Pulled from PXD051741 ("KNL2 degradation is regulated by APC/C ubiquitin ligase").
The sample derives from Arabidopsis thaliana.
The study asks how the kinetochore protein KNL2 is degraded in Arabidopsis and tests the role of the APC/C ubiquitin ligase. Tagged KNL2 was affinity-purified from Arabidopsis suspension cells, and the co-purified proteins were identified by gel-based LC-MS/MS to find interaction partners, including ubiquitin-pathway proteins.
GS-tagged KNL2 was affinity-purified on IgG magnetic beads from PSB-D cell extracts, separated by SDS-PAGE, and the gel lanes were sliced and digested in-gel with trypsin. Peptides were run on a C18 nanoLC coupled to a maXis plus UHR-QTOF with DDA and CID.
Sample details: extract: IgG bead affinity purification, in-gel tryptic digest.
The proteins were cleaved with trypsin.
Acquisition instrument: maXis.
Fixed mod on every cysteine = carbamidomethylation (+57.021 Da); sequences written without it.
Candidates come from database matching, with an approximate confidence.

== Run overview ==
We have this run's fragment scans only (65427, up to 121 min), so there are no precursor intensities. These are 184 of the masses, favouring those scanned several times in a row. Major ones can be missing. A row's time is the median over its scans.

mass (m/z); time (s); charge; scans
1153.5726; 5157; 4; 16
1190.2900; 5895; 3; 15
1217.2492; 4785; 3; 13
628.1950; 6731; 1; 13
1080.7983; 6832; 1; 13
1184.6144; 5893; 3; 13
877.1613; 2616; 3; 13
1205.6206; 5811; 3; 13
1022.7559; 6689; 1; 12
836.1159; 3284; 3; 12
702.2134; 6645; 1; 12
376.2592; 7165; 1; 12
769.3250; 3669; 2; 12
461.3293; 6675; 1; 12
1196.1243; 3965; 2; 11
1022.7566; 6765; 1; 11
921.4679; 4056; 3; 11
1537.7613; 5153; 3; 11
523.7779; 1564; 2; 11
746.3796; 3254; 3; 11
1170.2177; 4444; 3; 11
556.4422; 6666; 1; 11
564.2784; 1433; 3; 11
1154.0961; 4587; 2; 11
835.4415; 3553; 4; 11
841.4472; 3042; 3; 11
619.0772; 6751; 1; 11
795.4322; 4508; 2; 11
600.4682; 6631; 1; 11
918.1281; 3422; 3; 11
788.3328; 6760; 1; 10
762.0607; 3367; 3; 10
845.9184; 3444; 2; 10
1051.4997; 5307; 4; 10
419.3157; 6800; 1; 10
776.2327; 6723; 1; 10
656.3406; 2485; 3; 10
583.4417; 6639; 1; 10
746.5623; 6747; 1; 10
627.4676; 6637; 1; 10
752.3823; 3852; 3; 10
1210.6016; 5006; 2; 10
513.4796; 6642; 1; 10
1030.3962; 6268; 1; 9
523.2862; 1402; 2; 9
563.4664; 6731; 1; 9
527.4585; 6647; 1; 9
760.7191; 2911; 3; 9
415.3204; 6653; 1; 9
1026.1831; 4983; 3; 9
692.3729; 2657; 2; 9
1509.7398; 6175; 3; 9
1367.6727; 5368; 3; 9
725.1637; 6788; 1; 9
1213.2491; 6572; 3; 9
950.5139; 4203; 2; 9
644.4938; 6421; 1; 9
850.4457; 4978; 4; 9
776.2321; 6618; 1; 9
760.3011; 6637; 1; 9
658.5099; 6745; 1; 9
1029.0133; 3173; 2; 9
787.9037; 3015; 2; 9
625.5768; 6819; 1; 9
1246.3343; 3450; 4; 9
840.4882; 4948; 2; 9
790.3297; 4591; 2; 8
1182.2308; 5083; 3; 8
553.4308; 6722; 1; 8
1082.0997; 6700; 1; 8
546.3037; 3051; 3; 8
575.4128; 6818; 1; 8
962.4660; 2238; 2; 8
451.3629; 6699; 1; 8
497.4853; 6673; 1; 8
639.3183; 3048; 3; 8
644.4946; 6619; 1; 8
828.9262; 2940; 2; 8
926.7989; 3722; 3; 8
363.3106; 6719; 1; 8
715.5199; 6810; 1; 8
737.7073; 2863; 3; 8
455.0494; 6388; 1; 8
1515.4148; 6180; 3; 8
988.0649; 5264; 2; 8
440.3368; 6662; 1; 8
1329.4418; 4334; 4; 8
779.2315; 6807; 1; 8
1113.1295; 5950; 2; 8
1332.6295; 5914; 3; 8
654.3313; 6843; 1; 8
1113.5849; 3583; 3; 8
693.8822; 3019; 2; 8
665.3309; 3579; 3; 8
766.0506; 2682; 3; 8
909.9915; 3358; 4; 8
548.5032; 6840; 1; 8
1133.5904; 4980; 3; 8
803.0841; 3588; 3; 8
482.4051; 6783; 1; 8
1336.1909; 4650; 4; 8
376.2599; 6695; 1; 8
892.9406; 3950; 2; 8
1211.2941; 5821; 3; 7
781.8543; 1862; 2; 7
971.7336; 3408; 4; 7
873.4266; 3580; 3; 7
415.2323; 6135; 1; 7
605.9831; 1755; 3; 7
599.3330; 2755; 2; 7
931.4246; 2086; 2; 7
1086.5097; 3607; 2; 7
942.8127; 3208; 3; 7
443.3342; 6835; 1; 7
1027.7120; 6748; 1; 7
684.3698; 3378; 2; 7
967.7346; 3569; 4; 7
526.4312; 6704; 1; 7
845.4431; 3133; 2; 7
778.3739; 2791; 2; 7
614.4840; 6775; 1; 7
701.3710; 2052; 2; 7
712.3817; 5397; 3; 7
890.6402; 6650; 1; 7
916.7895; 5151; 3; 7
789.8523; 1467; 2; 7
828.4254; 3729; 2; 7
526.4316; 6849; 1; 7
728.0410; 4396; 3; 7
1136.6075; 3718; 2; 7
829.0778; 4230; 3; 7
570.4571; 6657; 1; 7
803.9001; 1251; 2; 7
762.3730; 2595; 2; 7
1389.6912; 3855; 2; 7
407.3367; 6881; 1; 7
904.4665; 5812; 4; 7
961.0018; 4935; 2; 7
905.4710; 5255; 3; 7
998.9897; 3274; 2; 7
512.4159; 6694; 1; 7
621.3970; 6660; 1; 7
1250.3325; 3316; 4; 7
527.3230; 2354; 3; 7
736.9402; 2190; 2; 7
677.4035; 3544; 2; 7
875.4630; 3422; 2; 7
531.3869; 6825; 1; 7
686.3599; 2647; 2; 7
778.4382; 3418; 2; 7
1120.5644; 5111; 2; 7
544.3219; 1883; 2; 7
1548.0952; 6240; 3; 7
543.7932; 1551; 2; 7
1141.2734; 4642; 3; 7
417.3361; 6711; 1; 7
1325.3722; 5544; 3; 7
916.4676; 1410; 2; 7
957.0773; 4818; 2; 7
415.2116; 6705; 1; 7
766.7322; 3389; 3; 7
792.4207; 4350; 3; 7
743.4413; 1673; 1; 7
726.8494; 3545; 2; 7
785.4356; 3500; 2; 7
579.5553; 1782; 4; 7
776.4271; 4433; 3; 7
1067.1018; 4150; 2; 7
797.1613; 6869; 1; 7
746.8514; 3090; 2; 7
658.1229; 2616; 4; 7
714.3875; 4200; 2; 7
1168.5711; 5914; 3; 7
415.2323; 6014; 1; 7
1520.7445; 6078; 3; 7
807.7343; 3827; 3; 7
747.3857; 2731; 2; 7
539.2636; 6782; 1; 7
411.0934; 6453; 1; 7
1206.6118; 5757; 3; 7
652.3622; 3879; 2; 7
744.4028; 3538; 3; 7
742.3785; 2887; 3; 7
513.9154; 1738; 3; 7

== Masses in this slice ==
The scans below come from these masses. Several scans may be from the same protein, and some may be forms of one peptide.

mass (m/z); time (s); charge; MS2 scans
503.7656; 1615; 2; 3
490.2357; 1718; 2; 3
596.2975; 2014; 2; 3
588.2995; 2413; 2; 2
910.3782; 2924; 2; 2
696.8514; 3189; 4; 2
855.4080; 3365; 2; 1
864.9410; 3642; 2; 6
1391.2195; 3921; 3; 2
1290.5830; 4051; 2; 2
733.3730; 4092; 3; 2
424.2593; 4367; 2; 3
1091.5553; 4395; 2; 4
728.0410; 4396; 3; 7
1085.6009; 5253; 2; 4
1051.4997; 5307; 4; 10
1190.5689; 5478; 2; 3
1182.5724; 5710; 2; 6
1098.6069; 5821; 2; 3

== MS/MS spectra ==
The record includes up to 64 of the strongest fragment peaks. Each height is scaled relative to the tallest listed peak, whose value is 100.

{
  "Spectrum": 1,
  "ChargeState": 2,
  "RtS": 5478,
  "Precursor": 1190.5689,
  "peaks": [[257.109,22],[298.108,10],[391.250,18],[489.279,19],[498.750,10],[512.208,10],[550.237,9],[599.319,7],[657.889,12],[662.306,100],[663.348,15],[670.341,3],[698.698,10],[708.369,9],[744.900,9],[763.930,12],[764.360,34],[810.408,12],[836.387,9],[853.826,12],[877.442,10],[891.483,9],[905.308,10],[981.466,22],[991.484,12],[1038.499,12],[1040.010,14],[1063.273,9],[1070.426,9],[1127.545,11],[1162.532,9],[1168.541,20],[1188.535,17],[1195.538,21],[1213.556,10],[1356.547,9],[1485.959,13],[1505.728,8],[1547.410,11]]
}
Interpreted peaks: 662.306 [y5], 1213.556 [y10], 981.466 [y16++], 663.348 [b6], 810.408 [b7], 1195.538 [y10-H2O]
Assignment: ASFLPFFDELSSYLTPM[+15.9949]WGR
Reliability: 0.90
From: Emb2734 (AXX17_At5g19740, A0A178UQ41)

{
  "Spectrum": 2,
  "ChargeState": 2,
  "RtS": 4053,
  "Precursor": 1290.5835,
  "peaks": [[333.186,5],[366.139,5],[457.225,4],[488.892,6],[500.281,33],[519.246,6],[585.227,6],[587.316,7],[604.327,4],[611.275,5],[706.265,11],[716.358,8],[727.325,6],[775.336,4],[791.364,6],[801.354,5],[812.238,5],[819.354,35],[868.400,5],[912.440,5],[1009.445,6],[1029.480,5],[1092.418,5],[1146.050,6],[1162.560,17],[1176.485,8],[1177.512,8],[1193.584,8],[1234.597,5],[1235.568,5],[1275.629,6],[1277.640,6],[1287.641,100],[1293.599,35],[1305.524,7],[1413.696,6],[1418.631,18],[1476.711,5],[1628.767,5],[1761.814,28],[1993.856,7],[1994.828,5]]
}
Interpreted peaks: 500.281 [y4], 587.316 [y5], 716.358 [y6], 1176.485 [y10], 1305.524 [y11], 1418.631 [y12], 1761.814 [y15], 706.265 [b5], 819.354 [b6], 1162.560 [b9], 1275.629 [b10], 1993.856 [b16], 801.354 [b6-H2O], 791.364 [a6]
Assignment: YYDTYLPFVLEACNDESPEVR
Reliability: 0.90
From: Emb2734 (AXX17_At5g19740, A0A178UQ41)

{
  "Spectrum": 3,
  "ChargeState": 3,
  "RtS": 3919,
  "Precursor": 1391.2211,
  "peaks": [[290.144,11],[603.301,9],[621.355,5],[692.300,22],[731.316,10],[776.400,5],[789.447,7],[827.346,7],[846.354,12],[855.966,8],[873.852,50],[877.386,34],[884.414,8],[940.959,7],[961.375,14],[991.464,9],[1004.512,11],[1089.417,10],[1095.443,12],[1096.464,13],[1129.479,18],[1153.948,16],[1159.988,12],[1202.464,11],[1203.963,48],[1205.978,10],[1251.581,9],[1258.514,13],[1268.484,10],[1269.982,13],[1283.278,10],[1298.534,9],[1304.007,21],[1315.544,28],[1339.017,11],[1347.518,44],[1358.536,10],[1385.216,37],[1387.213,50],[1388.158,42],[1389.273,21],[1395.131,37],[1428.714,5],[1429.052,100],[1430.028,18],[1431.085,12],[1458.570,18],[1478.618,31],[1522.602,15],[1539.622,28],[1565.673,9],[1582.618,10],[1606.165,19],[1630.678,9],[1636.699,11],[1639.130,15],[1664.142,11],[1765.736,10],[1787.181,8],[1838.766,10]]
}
Interpreted peaks: 290.144 [y2], 692.300 [y5], 877.386 [y7], 1095.443 [y9], 1258.514 [y10], 873.852 [y15++], 1203.963 [y21++], 1268.484 [y22++], 1304.007 [y23++], 1347.518 [y24++], 1429.052 [y25++], 1606.165 [y28++], 731.316 [b6], 846.354 [b7], 961.375 [b8], 1129.479 [b10], 1315.544 [b11], 1478.618 [b12], 1636.699 [b14], 1765.736 [b15], 1339.017 [y24-NH3++], 1385.216 [parent-H2O+++]
Assignment: MLEDIEDDPAWYSAETEDEDAGETSNYSMGQECLDR
Reliability: 0.90
From: Emb2734 (AXX17_At5g19740, A0A178UQ41)

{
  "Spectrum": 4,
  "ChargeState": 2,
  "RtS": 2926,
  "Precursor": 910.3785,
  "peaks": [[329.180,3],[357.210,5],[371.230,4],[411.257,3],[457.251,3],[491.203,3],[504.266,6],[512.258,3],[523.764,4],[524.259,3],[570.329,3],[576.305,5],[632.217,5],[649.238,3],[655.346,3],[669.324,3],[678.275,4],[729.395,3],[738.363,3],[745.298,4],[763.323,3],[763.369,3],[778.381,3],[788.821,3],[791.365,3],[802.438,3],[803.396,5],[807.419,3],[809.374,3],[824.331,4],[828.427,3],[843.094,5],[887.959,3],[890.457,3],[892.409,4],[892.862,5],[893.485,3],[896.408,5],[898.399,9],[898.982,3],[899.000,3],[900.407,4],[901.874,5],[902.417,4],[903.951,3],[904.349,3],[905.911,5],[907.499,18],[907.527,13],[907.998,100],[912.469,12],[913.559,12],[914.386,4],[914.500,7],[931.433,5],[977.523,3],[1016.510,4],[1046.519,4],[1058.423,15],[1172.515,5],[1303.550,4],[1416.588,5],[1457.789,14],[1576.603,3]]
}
Interpreted peaks: 504.266 [y4], 738.363 [y6], 898.399 [y7], 1058.423 [y8], 1416.588 [y11], 1576.603 [y12], 788.821 [y12++], 824.331 [y13++], 649.238 [b6], 371.230 [y3-H2O], 632.217 [b6-NH3], 745.298 [b7-NH3], 904.349 [b8-H2O]
Assignment: ATACNMLCCYADELK
Reliability: 0.99
From: Emb2734 (AXX17_At5g19740, A0A178UQ41)

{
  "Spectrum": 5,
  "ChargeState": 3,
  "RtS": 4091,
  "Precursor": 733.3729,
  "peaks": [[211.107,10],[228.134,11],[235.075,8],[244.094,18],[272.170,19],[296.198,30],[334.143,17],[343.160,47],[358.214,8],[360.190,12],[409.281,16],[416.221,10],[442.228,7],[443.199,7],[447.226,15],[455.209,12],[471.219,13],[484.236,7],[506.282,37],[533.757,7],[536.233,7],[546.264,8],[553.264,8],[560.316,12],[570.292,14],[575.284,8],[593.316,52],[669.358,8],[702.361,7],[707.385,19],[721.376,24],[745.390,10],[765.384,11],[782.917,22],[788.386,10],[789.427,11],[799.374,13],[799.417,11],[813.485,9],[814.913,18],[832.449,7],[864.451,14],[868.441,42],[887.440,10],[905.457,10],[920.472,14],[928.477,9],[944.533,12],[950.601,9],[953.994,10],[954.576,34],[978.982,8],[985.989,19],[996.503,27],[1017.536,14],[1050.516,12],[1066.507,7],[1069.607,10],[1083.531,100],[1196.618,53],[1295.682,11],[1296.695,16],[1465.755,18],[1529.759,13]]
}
Interpreted peaks: 272.170 [y2], 506.282 [y4], 593.316 [y5], 721.376 [y6], 868.441 [y7], 996.503 [y8], 1083.531 [y9], 1196.618 [y10], 1295.682 [y11], 1529.759 [y13], 765.384 [y13++], 814.913 [y14++], 864.451 [y15++], 928.477 [y16++], 985.989 [y17++], 228.134 [b2], 343.160 [b3], 471.219 [b4], 570.292 [b5], 669.358 [b6], 1066.507 [y9-NH3], 533.757 [y9-NH3++], 1465.755 [y13-CH4SO], 782.917 [y14-CH4SO++], 832.449 [y15-CH4SO++], 953.994 [y17-CH4SO++], 211.107 [b2-NH3], 553.264 [b5-NH3], 235.075 [internal SM[+15.9949]], 244.094 [internal DQ], 334.143 [internal VSM[+15.9949]], 442.228 [internal DQVV], 447.226 [internal SM[+15.9949]VL], 1296.695 [y11 isotope]
Assignment: NLDQVVSM[+15.9949]VLSQFQSPHPR
Reliability: 0.99
From: Emb2734 (AXX17_At5g19740, A0A178UQ41)

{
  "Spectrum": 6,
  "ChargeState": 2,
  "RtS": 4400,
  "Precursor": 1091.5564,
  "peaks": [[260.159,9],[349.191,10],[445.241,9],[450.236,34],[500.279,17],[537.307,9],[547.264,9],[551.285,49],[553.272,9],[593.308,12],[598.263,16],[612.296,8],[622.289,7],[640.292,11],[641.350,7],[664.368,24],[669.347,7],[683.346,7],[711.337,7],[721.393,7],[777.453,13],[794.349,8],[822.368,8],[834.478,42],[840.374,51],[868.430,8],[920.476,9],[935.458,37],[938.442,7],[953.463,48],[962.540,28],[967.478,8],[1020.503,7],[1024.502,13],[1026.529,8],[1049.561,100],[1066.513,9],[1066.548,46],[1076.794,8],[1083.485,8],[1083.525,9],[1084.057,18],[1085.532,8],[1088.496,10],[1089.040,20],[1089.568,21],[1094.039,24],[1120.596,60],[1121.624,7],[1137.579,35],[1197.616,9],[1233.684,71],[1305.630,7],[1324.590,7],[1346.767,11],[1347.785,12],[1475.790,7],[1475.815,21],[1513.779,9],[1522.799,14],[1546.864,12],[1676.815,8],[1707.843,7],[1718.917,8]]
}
Relative to scan 5, this peptide measures about 16.00 Da lighter. Shared peaks include scan 5's b6, y5, y7 and y9. Moved by the same mass, divided by the ion's charge: that scan's y13 to 1513.779, y16++ to 920.476.
Interpreted peaks: 593.308 [y5], 868.430 [y7], 1083.525 [y9], 1513.779 [y13], 920.476 [y16++], 669.347 [b6], 1676.815 [b15], 1066.513 [y9-NH3]
Assignment: NLDQVVSMVLSQFQSPHPR
Reliability: 0.90
From: Emb2734 (AXX17_At5g19740, A0A178UQ41)

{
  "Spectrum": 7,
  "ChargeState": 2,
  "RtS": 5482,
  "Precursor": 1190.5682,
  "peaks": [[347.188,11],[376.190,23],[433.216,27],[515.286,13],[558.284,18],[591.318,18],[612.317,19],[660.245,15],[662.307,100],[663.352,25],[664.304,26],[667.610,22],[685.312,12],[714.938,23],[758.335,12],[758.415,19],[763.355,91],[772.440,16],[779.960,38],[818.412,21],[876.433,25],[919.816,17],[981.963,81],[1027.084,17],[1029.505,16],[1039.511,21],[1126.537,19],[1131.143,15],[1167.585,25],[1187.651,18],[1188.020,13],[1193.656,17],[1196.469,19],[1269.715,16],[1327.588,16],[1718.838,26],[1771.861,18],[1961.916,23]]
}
Interpreted peaks: 662.307 [y5], 763.355 [y6], 876.433 [y7], 1039.511 [y8], 1126.537 [y9], 1961.916 [y16], 663.352 [b6], 1167.585 [b10], 1718.838 [b15], 1029.505 [y17-NH3++]
Assignment: ASFLPFFDELSSYLTPM[+15.9949]WGR
Reliability: 0.90
From: Emb2734 (AXX17_At5g19740, A0A178UQ41)

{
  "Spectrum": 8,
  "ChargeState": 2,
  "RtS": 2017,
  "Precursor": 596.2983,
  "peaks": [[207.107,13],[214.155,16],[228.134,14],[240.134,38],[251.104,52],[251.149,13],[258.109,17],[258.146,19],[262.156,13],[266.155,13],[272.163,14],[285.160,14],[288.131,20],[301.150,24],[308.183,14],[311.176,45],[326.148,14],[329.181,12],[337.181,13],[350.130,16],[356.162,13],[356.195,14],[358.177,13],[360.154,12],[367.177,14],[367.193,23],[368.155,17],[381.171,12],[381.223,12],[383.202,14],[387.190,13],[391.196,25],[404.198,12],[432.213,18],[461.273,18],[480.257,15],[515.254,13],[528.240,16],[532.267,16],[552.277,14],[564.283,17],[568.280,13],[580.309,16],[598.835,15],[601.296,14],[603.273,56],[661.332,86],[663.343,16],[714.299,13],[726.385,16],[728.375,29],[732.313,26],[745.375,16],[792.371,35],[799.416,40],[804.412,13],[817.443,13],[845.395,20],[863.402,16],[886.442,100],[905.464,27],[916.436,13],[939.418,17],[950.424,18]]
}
Interpreted peaks: 564.283 [y4], 661.332 [y5], 792.371 [y6], 863.402 [y7], 432.213 [y7++], 329.181 [b4], 728.375 [y6-CH4SO], 799.416 [y7-CH4SO], 845.395 [y7-H2O], 886.442 [y8-CH4SO], 311.176 [b4-H2O], 214.155 [a3]
Assignment: AAVSAMPELM[+15.9949]R
Reliability: 0.90
From: Emb2734 (AXX17_At5g19740, A0A178UQ41)

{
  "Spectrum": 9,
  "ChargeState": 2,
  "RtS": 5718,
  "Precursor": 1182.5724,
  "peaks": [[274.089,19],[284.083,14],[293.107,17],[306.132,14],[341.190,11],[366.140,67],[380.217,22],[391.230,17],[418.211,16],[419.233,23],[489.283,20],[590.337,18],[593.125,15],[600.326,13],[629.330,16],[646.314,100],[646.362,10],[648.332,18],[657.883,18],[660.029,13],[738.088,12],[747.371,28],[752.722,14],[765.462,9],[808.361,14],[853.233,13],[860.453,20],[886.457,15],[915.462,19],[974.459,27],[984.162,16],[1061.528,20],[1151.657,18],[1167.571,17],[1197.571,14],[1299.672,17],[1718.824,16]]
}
Compared with scan 7, the neutral mass is about 15.99 Da lighter. Shared peaks include scan 7's b10 and b15. Moved by the same mass: that scan's y5 to 646.314, y6 to 747.371, y7 to 860.453.
Interpreted peaks: 646.314 [y5], 747.371 [y6], 860.453 [y7], 1197.571 [y10], 419.233 [b4], 1167.571 [b10], 1718.824 [b15]
Assignment: ASFLPFFDELSSYLTPMWGR
Reliability: 0.90
From: Emb2734 (AXX17_At5g19740, A0A178UQ41)

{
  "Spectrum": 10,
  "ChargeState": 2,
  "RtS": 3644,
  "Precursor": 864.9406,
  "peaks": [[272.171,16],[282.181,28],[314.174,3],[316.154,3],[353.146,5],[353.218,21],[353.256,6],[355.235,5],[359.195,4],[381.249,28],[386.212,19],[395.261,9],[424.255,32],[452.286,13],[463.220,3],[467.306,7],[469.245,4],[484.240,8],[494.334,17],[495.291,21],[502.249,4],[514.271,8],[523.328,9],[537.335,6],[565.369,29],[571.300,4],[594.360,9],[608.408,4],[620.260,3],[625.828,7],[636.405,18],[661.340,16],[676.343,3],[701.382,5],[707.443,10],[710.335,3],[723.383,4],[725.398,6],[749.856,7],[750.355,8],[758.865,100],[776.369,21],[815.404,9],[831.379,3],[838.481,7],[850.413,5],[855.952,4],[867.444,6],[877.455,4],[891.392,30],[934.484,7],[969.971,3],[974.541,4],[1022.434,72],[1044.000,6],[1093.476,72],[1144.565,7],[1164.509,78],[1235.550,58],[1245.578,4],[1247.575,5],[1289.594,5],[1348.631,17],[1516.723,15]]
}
Interpreted peaks: 272.171 [y2], 386.212 [y3], 514.271 [y4], 661.340 [y5], 776.369 [y6], 891.392 [y7], 1022.434 [y8], 1093.476 [y9], 1164.509 [y10], 1235.550 [y11], 1348.631 [y12], 710.335 [y13++], 1516.723 [y14], 758.865 [y14++], 815.404 [y15++], 381.249 [b4], 494.334 [b5], 565.369 [b6], 636.405 [b7], 707.443 [b8], 838.481 [b9], 749.856 [y14-H2O++], 750.355 [y14-NH3++], 353.256 [a4], 608.408 [a7], 282.181 [internal LPA], 353.218 [internal PALA], 395.261 [internal LPAL], 424.255 [internal PALAA], 495.291 [internal PALAAA]
Assignment: VLPALAAAMDDFQNPR
Reliability: 0.99
From: Emb2734 (AXX17_At5g19740, A0A178UQ41)

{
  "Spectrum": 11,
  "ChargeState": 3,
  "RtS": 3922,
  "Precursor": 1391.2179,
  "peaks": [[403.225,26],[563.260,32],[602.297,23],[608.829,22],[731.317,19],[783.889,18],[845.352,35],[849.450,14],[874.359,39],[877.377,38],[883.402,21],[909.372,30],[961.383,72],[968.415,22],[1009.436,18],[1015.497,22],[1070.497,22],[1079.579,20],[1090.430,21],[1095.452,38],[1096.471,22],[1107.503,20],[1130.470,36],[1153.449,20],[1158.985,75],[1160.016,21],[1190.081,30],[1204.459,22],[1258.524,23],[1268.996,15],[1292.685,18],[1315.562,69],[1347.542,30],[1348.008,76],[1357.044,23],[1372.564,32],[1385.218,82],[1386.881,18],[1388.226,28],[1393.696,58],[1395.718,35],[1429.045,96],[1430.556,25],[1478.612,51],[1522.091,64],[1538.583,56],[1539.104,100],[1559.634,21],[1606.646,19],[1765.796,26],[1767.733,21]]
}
Same precursor as scan 3 and at about the same time. Recurring here: that scan's b8, b11, b12, y7, y9, y10, y24++ and y25++.
Interpreted peaks: 403.225 [y3], 563.260 [y4], 877.377 [y7], 1095.452 [y9], 1258.524 [y10], 1372.564 [y11], 845.352 [y14++], 909.372 [y16++], 1153.449 [y20++], 1347.542 [y24++], 1429.045 [y25++], 1522.091 [y26++], 602.297 [b5], 731.317 [b6], 961.383 [b8], 1315.562 [b11], 1478.612 [b12], 1385.218 [parent-H2O+++]
Assignment: MLEDIEDDPAWYSAETEDEDAGETSNYSMGQECLDR
Reliability: 0.90
From: Emb2734 (AXX17_At5g19740, A0A178UQ41)

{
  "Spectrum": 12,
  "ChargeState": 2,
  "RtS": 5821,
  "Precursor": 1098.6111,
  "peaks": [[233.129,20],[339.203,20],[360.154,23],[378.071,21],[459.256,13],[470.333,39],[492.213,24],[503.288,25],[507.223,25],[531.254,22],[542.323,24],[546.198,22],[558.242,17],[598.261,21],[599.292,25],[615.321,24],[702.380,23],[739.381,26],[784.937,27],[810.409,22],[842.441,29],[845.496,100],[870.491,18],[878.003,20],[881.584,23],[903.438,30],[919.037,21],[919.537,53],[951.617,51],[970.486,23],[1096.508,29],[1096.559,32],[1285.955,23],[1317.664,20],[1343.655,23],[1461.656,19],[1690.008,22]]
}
Interpreted peaks: 470.333 [y4], 951.617 [y9], 1690.008 [y15], 845.496 [y15++], 919.037 [y16++], 360.154 [b3], 507.223 [b4], 903.438 [b7]
Assignment: [+26.0157]-EGFFPWIDQVAPTLVPLLK
Reliability: 0.35
Runners-up: something else [0.65]
From: Emb2734 (AXX17_At5g19740, A0A178UQ41), if the peptide is right

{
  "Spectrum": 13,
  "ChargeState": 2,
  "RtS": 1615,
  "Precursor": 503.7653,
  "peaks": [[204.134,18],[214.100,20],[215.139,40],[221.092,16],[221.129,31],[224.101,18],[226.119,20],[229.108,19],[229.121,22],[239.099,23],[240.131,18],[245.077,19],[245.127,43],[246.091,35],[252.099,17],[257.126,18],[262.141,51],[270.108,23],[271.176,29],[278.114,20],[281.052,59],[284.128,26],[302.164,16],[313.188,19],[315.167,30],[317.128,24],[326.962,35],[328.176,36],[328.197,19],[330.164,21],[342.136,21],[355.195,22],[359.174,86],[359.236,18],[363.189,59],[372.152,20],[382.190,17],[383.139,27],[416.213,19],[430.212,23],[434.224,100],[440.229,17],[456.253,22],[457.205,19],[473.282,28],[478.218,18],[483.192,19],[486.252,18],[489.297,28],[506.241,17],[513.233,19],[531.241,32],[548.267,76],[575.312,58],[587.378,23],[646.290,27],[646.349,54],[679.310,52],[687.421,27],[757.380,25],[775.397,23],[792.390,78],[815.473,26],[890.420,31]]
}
Interpreted peaks: 262.141 [y2], 363.189 [y3], 434.224 [y4], 548.267 [y5], 679.310 [y6], 792.390 [y7], 215.139 [b2], 416.213 [y4-H2O], 531.241 [y5-NH3], 317.128 [internal MNA], 359.174 [internal LMN], 430.212 [internal LMNA]
Assignment: TILMNATDK
Reliability: 0.99
From: Emb2734 (AXX17_At5g19740, A0A178UQ41)

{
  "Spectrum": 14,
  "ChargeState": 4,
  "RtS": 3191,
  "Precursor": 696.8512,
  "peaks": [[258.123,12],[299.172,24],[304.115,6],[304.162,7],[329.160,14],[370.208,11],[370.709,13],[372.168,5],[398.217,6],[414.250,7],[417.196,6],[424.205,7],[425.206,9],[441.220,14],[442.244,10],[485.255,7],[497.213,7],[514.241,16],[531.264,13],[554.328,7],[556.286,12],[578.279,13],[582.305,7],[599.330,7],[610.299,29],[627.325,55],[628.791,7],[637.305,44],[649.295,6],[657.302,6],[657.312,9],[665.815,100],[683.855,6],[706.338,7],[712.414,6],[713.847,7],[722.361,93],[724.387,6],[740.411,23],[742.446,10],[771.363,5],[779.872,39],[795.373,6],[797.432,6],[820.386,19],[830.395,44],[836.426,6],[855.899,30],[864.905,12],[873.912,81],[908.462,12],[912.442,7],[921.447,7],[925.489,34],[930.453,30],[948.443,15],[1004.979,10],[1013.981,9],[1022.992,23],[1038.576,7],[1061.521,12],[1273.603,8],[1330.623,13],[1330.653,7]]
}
Interpreted peaks: 304.162 [y2], 441.220 [y3], 578.279 [y4], 706.338 [y5], 820.386 [y6], 948.443 [y7], 1061.521 [y8], 531.264 [y8++], 1273.603 [y10], 637.305 [y10++], 425.206 [y10+++], 1330.623 [y11], 665.815 [y11++], 722.361 [y12++], 779.872 [y13++], 830.395 [y14++], 873.912 [y15++], 930.453 [y16++], 1022.992 [y18++], 258.123 [b2], 329.160 [b3], 442.244 [b4], 556.286 [b5], 627.325 [b6], 740.411 [b7], 797.432 [b8], 925.489 [b9], 1038.576 [b10], 628.791 [y10-NH3++], 657.302 [y11-NH3++], 713.847 [y12-NH3++], 771.363 [y13-NH3++], 864.905 [y15-H2O++], 921.447 [y16-H2O++], 1013.981 [y18-H2O++], 610.299 [b6-NH3], 908.462 [b9-NH3], 414.250 [a4], 599.330 [a6], 712.414 [a7], 299.172 [internal AIN], 304.115 [internal STD], 370.208 [internal AAIN], 417.196 [internal LSTD]
Assignment: WAAINAIGQLSTDLGPDLQNQHHER
Reliability: 0.99
From: Emb2734 (AXX17_At5g19740, A0A178UQ41)

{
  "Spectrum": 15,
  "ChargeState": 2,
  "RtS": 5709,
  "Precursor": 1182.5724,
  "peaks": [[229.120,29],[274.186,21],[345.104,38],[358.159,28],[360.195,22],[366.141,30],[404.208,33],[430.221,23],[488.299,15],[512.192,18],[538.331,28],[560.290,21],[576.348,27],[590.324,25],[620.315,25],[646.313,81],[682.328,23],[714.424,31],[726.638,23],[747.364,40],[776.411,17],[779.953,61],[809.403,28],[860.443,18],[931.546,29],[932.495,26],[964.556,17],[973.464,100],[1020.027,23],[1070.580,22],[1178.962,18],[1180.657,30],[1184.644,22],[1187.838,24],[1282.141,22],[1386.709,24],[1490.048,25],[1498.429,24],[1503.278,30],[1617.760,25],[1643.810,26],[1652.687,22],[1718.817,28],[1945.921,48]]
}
The same precursor as scan 9 and at about the same time. Recurring here: that scan's b15, y5, y6 and y7.
Interpreted peaks: 646.313 [y5], 747.364 [y6], 860.443 [y7], 1945.921 [y16], 973.464 [y16++], 1617.760 [b14], 1718.817 [b15], 358.159 [internal DEL]
Assignment: ASFLPFFDELSSYLTPMWGR
Reliability: 0.60
Runners-up: something else [0.40]
From: Emb2734 (AXX17_At5g19740, A0A178UQ41), if the peptide is right

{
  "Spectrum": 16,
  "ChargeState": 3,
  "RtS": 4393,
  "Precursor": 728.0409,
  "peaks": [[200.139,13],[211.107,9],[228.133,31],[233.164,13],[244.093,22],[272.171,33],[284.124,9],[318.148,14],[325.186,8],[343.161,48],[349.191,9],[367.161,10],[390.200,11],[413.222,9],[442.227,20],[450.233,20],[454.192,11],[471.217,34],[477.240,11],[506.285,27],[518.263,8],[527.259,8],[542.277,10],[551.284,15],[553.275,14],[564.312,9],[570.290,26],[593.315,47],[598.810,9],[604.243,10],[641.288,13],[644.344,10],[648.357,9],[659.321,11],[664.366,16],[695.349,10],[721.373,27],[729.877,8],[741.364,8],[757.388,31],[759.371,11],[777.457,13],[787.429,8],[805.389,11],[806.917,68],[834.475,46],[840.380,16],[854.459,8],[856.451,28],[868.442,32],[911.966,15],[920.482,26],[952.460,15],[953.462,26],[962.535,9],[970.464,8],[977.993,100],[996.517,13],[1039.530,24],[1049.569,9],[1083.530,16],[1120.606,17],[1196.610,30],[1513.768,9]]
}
Same neutral mass as scan 6, in a different charge state and at about the same time. Shared peaks include that scan's y5, y7, y9, y13 and y16++.
Interpreted peaks: 272.171 [y2], 506.285 [y4], 593.315 [y5], 721.373 [y6], 868.442 [y7], 996.517 [y8], 1083.530 [y9], 542.277 [y9++], 1196.610 [y10], 598.810 [y10++], 648.357 [y11++], 1513.768 [y13], 757.388 [y13++], 806.917 [y14++], 856.451 [y15++], 920.482 [y16++], 977.993 [y17++], 228.133 [b2], 343.161 [b3], 471.217 [b4], 570.290 [b5], 911.966 [y16-NH3++], 211.107 [b2-NH3], 454.192 [b4-NH3], 200.139 [a2], 244.093 [internal DQ], 318.148 [internal VSM], 442.227 [internal DQVV]
Assignment: NLDQVVSMVLSQFQSPHPR
Reliability: 0.99
From: Emb2734 (AXX17_At5g19740, A0A178UQ41)

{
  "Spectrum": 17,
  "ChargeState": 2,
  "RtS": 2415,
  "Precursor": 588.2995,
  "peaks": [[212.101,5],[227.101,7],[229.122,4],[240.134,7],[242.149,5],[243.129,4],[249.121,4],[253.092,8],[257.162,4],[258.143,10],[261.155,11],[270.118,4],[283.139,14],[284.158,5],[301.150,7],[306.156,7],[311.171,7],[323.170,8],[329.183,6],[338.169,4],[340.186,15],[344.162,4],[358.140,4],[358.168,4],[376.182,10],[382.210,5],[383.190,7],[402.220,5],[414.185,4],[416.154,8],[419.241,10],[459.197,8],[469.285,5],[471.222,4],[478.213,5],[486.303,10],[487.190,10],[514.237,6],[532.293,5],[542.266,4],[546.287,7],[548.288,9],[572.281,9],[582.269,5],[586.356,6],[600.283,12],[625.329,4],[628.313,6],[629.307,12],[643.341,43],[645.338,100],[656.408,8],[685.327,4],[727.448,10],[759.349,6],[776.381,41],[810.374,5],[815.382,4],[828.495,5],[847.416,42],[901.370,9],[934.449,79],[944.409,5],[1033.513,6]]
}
Against scan 8, the neutral mass is about 16.00 Da lighter. Recurring here: scan 8's b4. Shifted by that mass: that scan's y4 to 548.288, y5 to 645.338, y6 to 776.381, y7 to 847.416.
Interpreted peaks: 306.156 [y2], 419.241 [y3], 548.288 [y4], 645.338 [y5], 323.170 [y5++], 776.381 [y6], 847.416 [y7], 934.449 [y8], 1033.513 [y9], 242.149 [b3], 329.183 [b4], 628.313 [b7], 402.220 [y3-NH3], 759.349 [y6-NH3], 311.171 [b4-H2O], 382.210 [b5-H2O], 227.101 [internal PE], 240.134 [internal AVS-H2O], 258.143 [internal AVS], 340.186 [internal PEL], 358.140 [internal MPE]
Assignment: AAVSAMPELMR
Reliability: 0.99
From: Emb2734 (AXX17_At5g19740, A0A178UQ41)

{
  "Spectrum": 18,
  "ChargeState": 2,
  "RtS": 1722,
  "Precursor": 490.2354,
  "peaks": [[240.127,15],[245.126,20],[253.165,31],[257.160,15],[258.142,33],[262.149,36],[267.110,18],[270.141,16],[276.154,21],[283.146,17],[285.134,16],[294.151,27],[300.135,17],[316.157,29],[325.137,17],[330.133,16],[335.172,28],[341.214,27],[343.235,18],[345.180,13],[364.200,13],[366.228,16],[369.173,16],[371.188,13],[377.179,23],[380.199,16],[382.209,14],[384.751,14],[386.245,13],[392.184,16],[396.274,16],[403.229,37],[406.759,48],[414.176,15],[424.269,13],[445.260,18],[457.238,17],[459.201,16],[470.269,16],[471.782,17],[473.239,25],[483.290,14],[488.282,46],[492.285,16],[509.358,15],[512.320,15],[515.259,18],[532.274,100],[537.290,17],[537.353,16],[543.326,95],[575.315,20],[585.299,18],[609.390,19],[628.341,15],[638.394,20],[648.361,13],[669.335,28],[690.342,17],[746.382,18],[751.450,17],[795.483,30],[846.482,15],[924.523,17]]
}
Interpreted peaks: 403.229 [y3], 532.274 [y4], 669.335 [y5], 335.172 [y5++], 257.160 [y2-NH3], 283.146 [a2]
Assignment: YFHEEVR
Reliability: 0.85
Runners-up: something else [0.15]
From: Emb2734 (AXX17_At5g19740, A0A178UQ41)

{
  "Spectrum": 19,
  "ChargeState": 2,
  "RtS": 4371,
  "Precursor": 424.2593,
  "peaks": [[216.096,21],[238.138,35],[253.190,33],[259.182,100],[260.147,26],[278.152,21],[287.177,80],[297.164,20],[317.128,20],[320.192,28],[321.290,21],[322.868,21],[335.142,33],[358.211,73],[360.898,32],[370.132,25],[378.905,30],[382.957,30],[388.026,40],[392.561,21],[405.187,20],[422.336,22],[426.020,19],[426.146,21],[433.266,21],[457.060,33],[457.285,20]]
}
Interpreted peaks: 278.152 [y2], 287.177 [b2], 358.211 [b3], 457.285 [b4], 259.182 [a2]
Assignment: [+26.0157]-LFAVLMK
Reliability: 0.90
From: Emb2734 (AXX17_At5g19740, A0A178UQ41)

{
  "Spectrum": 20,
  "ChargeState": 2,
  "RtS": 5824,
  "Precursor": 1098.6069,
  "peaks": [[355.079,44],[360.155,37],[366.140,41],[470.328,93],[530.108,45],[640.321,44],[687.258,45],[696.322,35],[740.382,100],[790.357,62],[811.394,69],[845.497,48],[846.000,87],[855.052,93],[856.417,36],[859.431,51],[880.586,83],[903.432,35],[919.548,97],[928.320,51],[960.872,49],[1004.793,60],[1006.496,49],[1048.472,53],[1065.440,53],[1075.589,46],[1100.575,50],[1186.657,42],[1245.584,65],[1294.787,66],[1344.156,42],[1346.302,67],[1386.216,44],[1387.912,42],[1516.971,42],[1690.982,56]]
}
Interpreted peaks: 470.328 [y4], 880.586 [y8], 845.497 [y15++], 360.155 [b3], 790.357 [b6], 903.432 [b7], 1245.584 [b10], 846.000 [y15++ isotope]
Assignment: [+26.0157]-EGFFPWIDQVAPTLVPLLK
Reliability: 0.40
Runners-up: something else [0.60]
From: Emb2734 (AXX17_At5g19740, A0A178UQ41), if the peptide is right

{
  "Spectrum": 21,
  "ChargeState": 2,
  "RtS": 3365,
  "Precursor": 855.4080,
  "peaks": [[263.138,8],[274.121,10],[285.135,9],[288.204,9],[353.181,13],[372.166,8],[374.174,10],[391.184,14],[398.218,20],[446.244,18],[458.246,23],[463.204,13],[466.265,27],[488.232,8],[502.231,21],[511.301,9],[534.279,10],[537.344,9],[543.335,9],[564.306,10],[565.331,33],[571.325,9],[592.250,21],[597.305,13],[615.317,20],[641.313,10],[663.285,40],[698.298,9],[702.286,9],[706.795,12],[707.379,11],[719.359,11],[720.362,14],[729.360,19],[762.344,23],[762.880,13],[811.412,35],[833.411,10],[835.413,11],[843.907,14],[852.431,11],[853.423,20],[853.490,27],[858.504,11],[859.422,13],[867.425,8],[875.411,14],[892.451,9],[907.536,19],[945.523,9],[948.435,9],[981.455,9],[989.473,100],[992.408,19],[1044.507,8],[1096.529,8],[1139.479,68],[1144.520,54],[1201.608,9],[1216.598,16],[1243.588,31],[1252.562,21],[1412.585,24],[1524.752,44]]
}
Interpreted peaks: 463.204 [y3], 592.250 [y4], 663.285 [y5], 762.344 [y6], 992.408 [y8], 1139.479 [y9], 1252.562 [y10], 1412.585 [y11], 706.795 [y11++], 458.246 [b4], 571.325 [b5], 833.411 [b7], 948.435 [b8], 698.298 [y11-NH3++]
Assignment: IAICIFDDVAEQCR
Reliability: 0.90
From: Emb2734 (AXX17_At5g19740, A0A178UQ41)
Another precursor seems to contribute: SPPALVYDFSQLDEK [z=2] - 353.181 [b4], 391.184 [y3], 466.265 [b5], 565.331 [b6], 719.359 [y6], 1524.752 [y13]

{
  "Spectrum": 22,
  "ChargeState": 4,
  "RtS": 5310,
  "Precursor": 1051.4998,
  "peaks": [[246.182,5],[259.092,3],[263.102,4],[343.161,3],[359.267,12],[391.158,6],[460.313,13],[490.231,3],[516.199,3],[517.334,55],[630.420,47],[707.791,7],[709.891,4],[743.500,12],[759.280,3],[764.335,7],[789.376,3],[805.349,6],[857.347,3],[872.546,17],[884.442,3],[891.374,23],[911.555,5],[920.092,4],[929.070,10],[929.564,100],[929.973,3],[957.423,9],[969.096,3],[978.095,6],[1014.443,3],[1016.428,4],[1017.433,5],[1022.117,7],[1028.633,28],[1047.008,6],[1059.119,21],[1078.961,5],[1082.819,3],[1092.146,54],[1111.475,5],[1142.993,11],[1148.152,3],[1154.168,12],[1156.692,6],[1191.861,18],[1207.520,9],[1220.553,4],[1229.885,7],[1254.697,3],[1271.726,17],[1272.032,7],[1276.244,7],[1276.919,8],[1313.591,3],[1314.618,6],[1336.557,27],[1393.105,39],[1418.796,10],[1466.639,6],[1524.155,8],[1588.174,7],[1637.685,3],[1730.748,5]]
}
Interpreted peaks: 246.182 [y2], 359.267 [y3], 460.313 [y4], 517.334 [y5], 630.420 [y6], 743.500 [y7], 872.546 [y8], 929.564 [y9], 1028.633 [y10], 1156.692 [y11], 1271.726 [y12], 1418.796 [y13], 709.891 [y13++], 857.347 [b8], 707.791 [b13++], 764.335 [b14++], 957.423 [b17++], 1014.443 [b18++], 1078.961 [b19++], 1142.993 [b20++], 1207.520 [b21++], 805.349 [b21+++], 1272.032 [b22++], 1336.557 [b23++], 891.374 [b23+++], 1393.105 [b24++], 929.070 [b24+++], 1466.639 [b25++], 978.095 [b25+++], 1524.155 [b26++], 1016.428 [b26+++], 1588.174 [b27++], 1059.119 [b27+++], 1092.146 [b28+++], 1730.748 [b30++], 1154.168 [b30+++], 1191.861 [b31+++], 911.555 [y9-H2O], 1254.697 [y12-NH3], 1047.008 [parent-H2O++++], 259.092 [internal EE], 263.102 [internal DF], 343.161 [internal DQV], 490.231 [internal FDQV]
Assignment: AHAEDFDAEEGELIKEENEQEEEIFDQVGEILGTLVK
Reliability: 0.99
From: Emb2734 (AXX17_At5g19740, A0A178UQ41)

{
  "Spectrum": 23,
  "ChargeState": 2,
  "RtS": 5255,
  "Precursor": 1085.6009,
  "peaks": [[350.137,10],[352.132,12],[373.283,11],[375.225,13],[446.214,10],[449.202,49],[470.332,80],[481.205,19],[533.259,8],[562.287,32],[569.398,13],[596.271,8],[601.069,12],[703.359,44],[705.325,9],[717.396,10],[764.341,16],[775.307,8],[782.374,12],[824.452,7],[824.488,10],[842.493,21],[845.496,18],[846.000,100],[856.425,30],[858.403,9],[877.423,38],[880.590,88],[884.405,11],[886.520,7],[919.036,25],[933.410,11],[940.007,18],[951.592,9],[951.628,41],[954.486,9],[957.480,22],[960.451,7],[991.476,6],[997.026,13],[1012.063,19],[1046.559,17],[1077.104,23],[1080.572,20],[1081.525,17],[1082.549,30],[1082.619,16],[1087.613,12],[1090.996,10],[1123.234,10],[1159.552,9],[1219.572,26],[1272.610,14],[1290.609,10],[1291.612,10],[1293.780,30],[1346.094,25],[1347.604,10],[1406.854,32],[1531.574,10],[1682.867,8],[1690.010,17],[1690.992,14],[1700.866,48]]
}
Interpreted peaks: 373.283 [y3], 470.332 [y4], 569.398 [y5], 880.590 [y8], 951.628 [y9], 1293.780 [y12], 1406.854 [y13], 1690.010 [y15], 845.496 [y15++], 919.036 [y16++], 481.205 [b4], 764.341 [b6], 877.423 [b7], 1219.572 [b10], 1290.609 [b11], 1700.866 [b15], 1012.063 [y18-H2O++], 1272.610 [b11-H2O], 1682.867 [b15-H2O], 1077.104 [parent-NH3++], 1291.612 [b11 isotope]
Assignment: EGFFPWIDQVAPTLVPLLK
Reliability: 0.99
From: Emb2734 (AXX17_At5g19740, A0A178UQ41)

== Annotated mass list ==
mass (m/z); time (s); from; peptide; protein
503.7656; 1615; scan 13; TILMNATDK; Emb2734 (A0A178UQ41)
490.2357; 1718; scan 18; YFHEEVR; Emb2734 (A0A178UQ41)
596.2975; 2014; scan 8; AAVSAMPELM[+15.9949]R; Emb2734 (A0A178UQ41)
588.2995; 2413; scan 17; AAVSAMPELMR; Emb2734 (A0A178UQ41)
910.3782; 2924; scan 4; ATACNMLCCYADELK; Emb2734 (A0A178UQ41)
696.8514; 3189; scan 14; WAAINAIGQLSTDLGPDLQNQHHER; Emb2734 (A0A178UQ41)
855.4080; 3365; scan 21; IAICIFDDVAEQCR; Emb2734 (A0A178UQ41)
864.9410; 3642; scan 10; VLPALAAAMDDFQNPR; Emb2734 (A0A178UQ41)
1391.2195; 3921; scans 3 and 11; MLEDIEDDPAWYSAETEDEDAGETSNYSMGQECLDR; Emb2734 (A0A178UQ41)
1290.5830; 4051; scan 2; YYDTYLPFVLEACNDESPEVR; Emb2734 (A0A178UQ41)
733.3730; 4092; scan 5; NLDQVVSM[+15.9949]VLSQFQSPHPR; Emb2734 (A0A178UQ41)
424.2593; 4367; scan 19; [+26.0157]-LFAVLMK; Emb2734 (A0A178UQ41)
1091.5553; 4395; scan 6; NLDQVVSMVLSQFQSPHPR; Emb2734 (A0A178UQ41)
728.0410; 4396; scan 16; NLDQVVSMVLSQFQSPHPR; Emb2734 (A0A178UQ41)
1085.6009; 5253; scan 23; EGFFPWIDQVAPTLVPLLK; Emb2734 (A0A178UQ41)
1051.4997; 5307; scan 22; AHAEDFDAEEGELIKEENEQEEEIFDQVGEILGTLVK; Emb2734 (A0A178UQ41)
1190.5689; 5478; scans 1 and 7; ASFLPFFDELSSYLTPM[+15.9949]WGR; Emb2734 (A0A178UQ41)
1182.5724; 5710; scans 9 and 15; ASFLPFFDELSSYLTPMWGR; Emb2734 (A0A178UQ41)
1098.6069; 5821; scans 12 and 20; [+26.0157]-EGFFPWIDQVAPTLVPLLK (only a guess); Emb2734 (A0A178UQ41), if the peptide is right

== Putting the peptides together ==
- Scans 1, 2, 3, 4, 5, 6, 7, 8, 9, 10, 11, 13, 14, 16, 17, 18, 19, 21, 22 and 23: 14 peptides of Emb2734 (AXX17_At5g19740, A0A178UQ41). These scans cover residues 323-365, 416-434, 437-477, 552-560, 690-723, 725-731, 733-743, 834-870, 874-893, 902-915 and 921-941 of its 1116 residues. Scans 12, 15 and 20 may belong here too.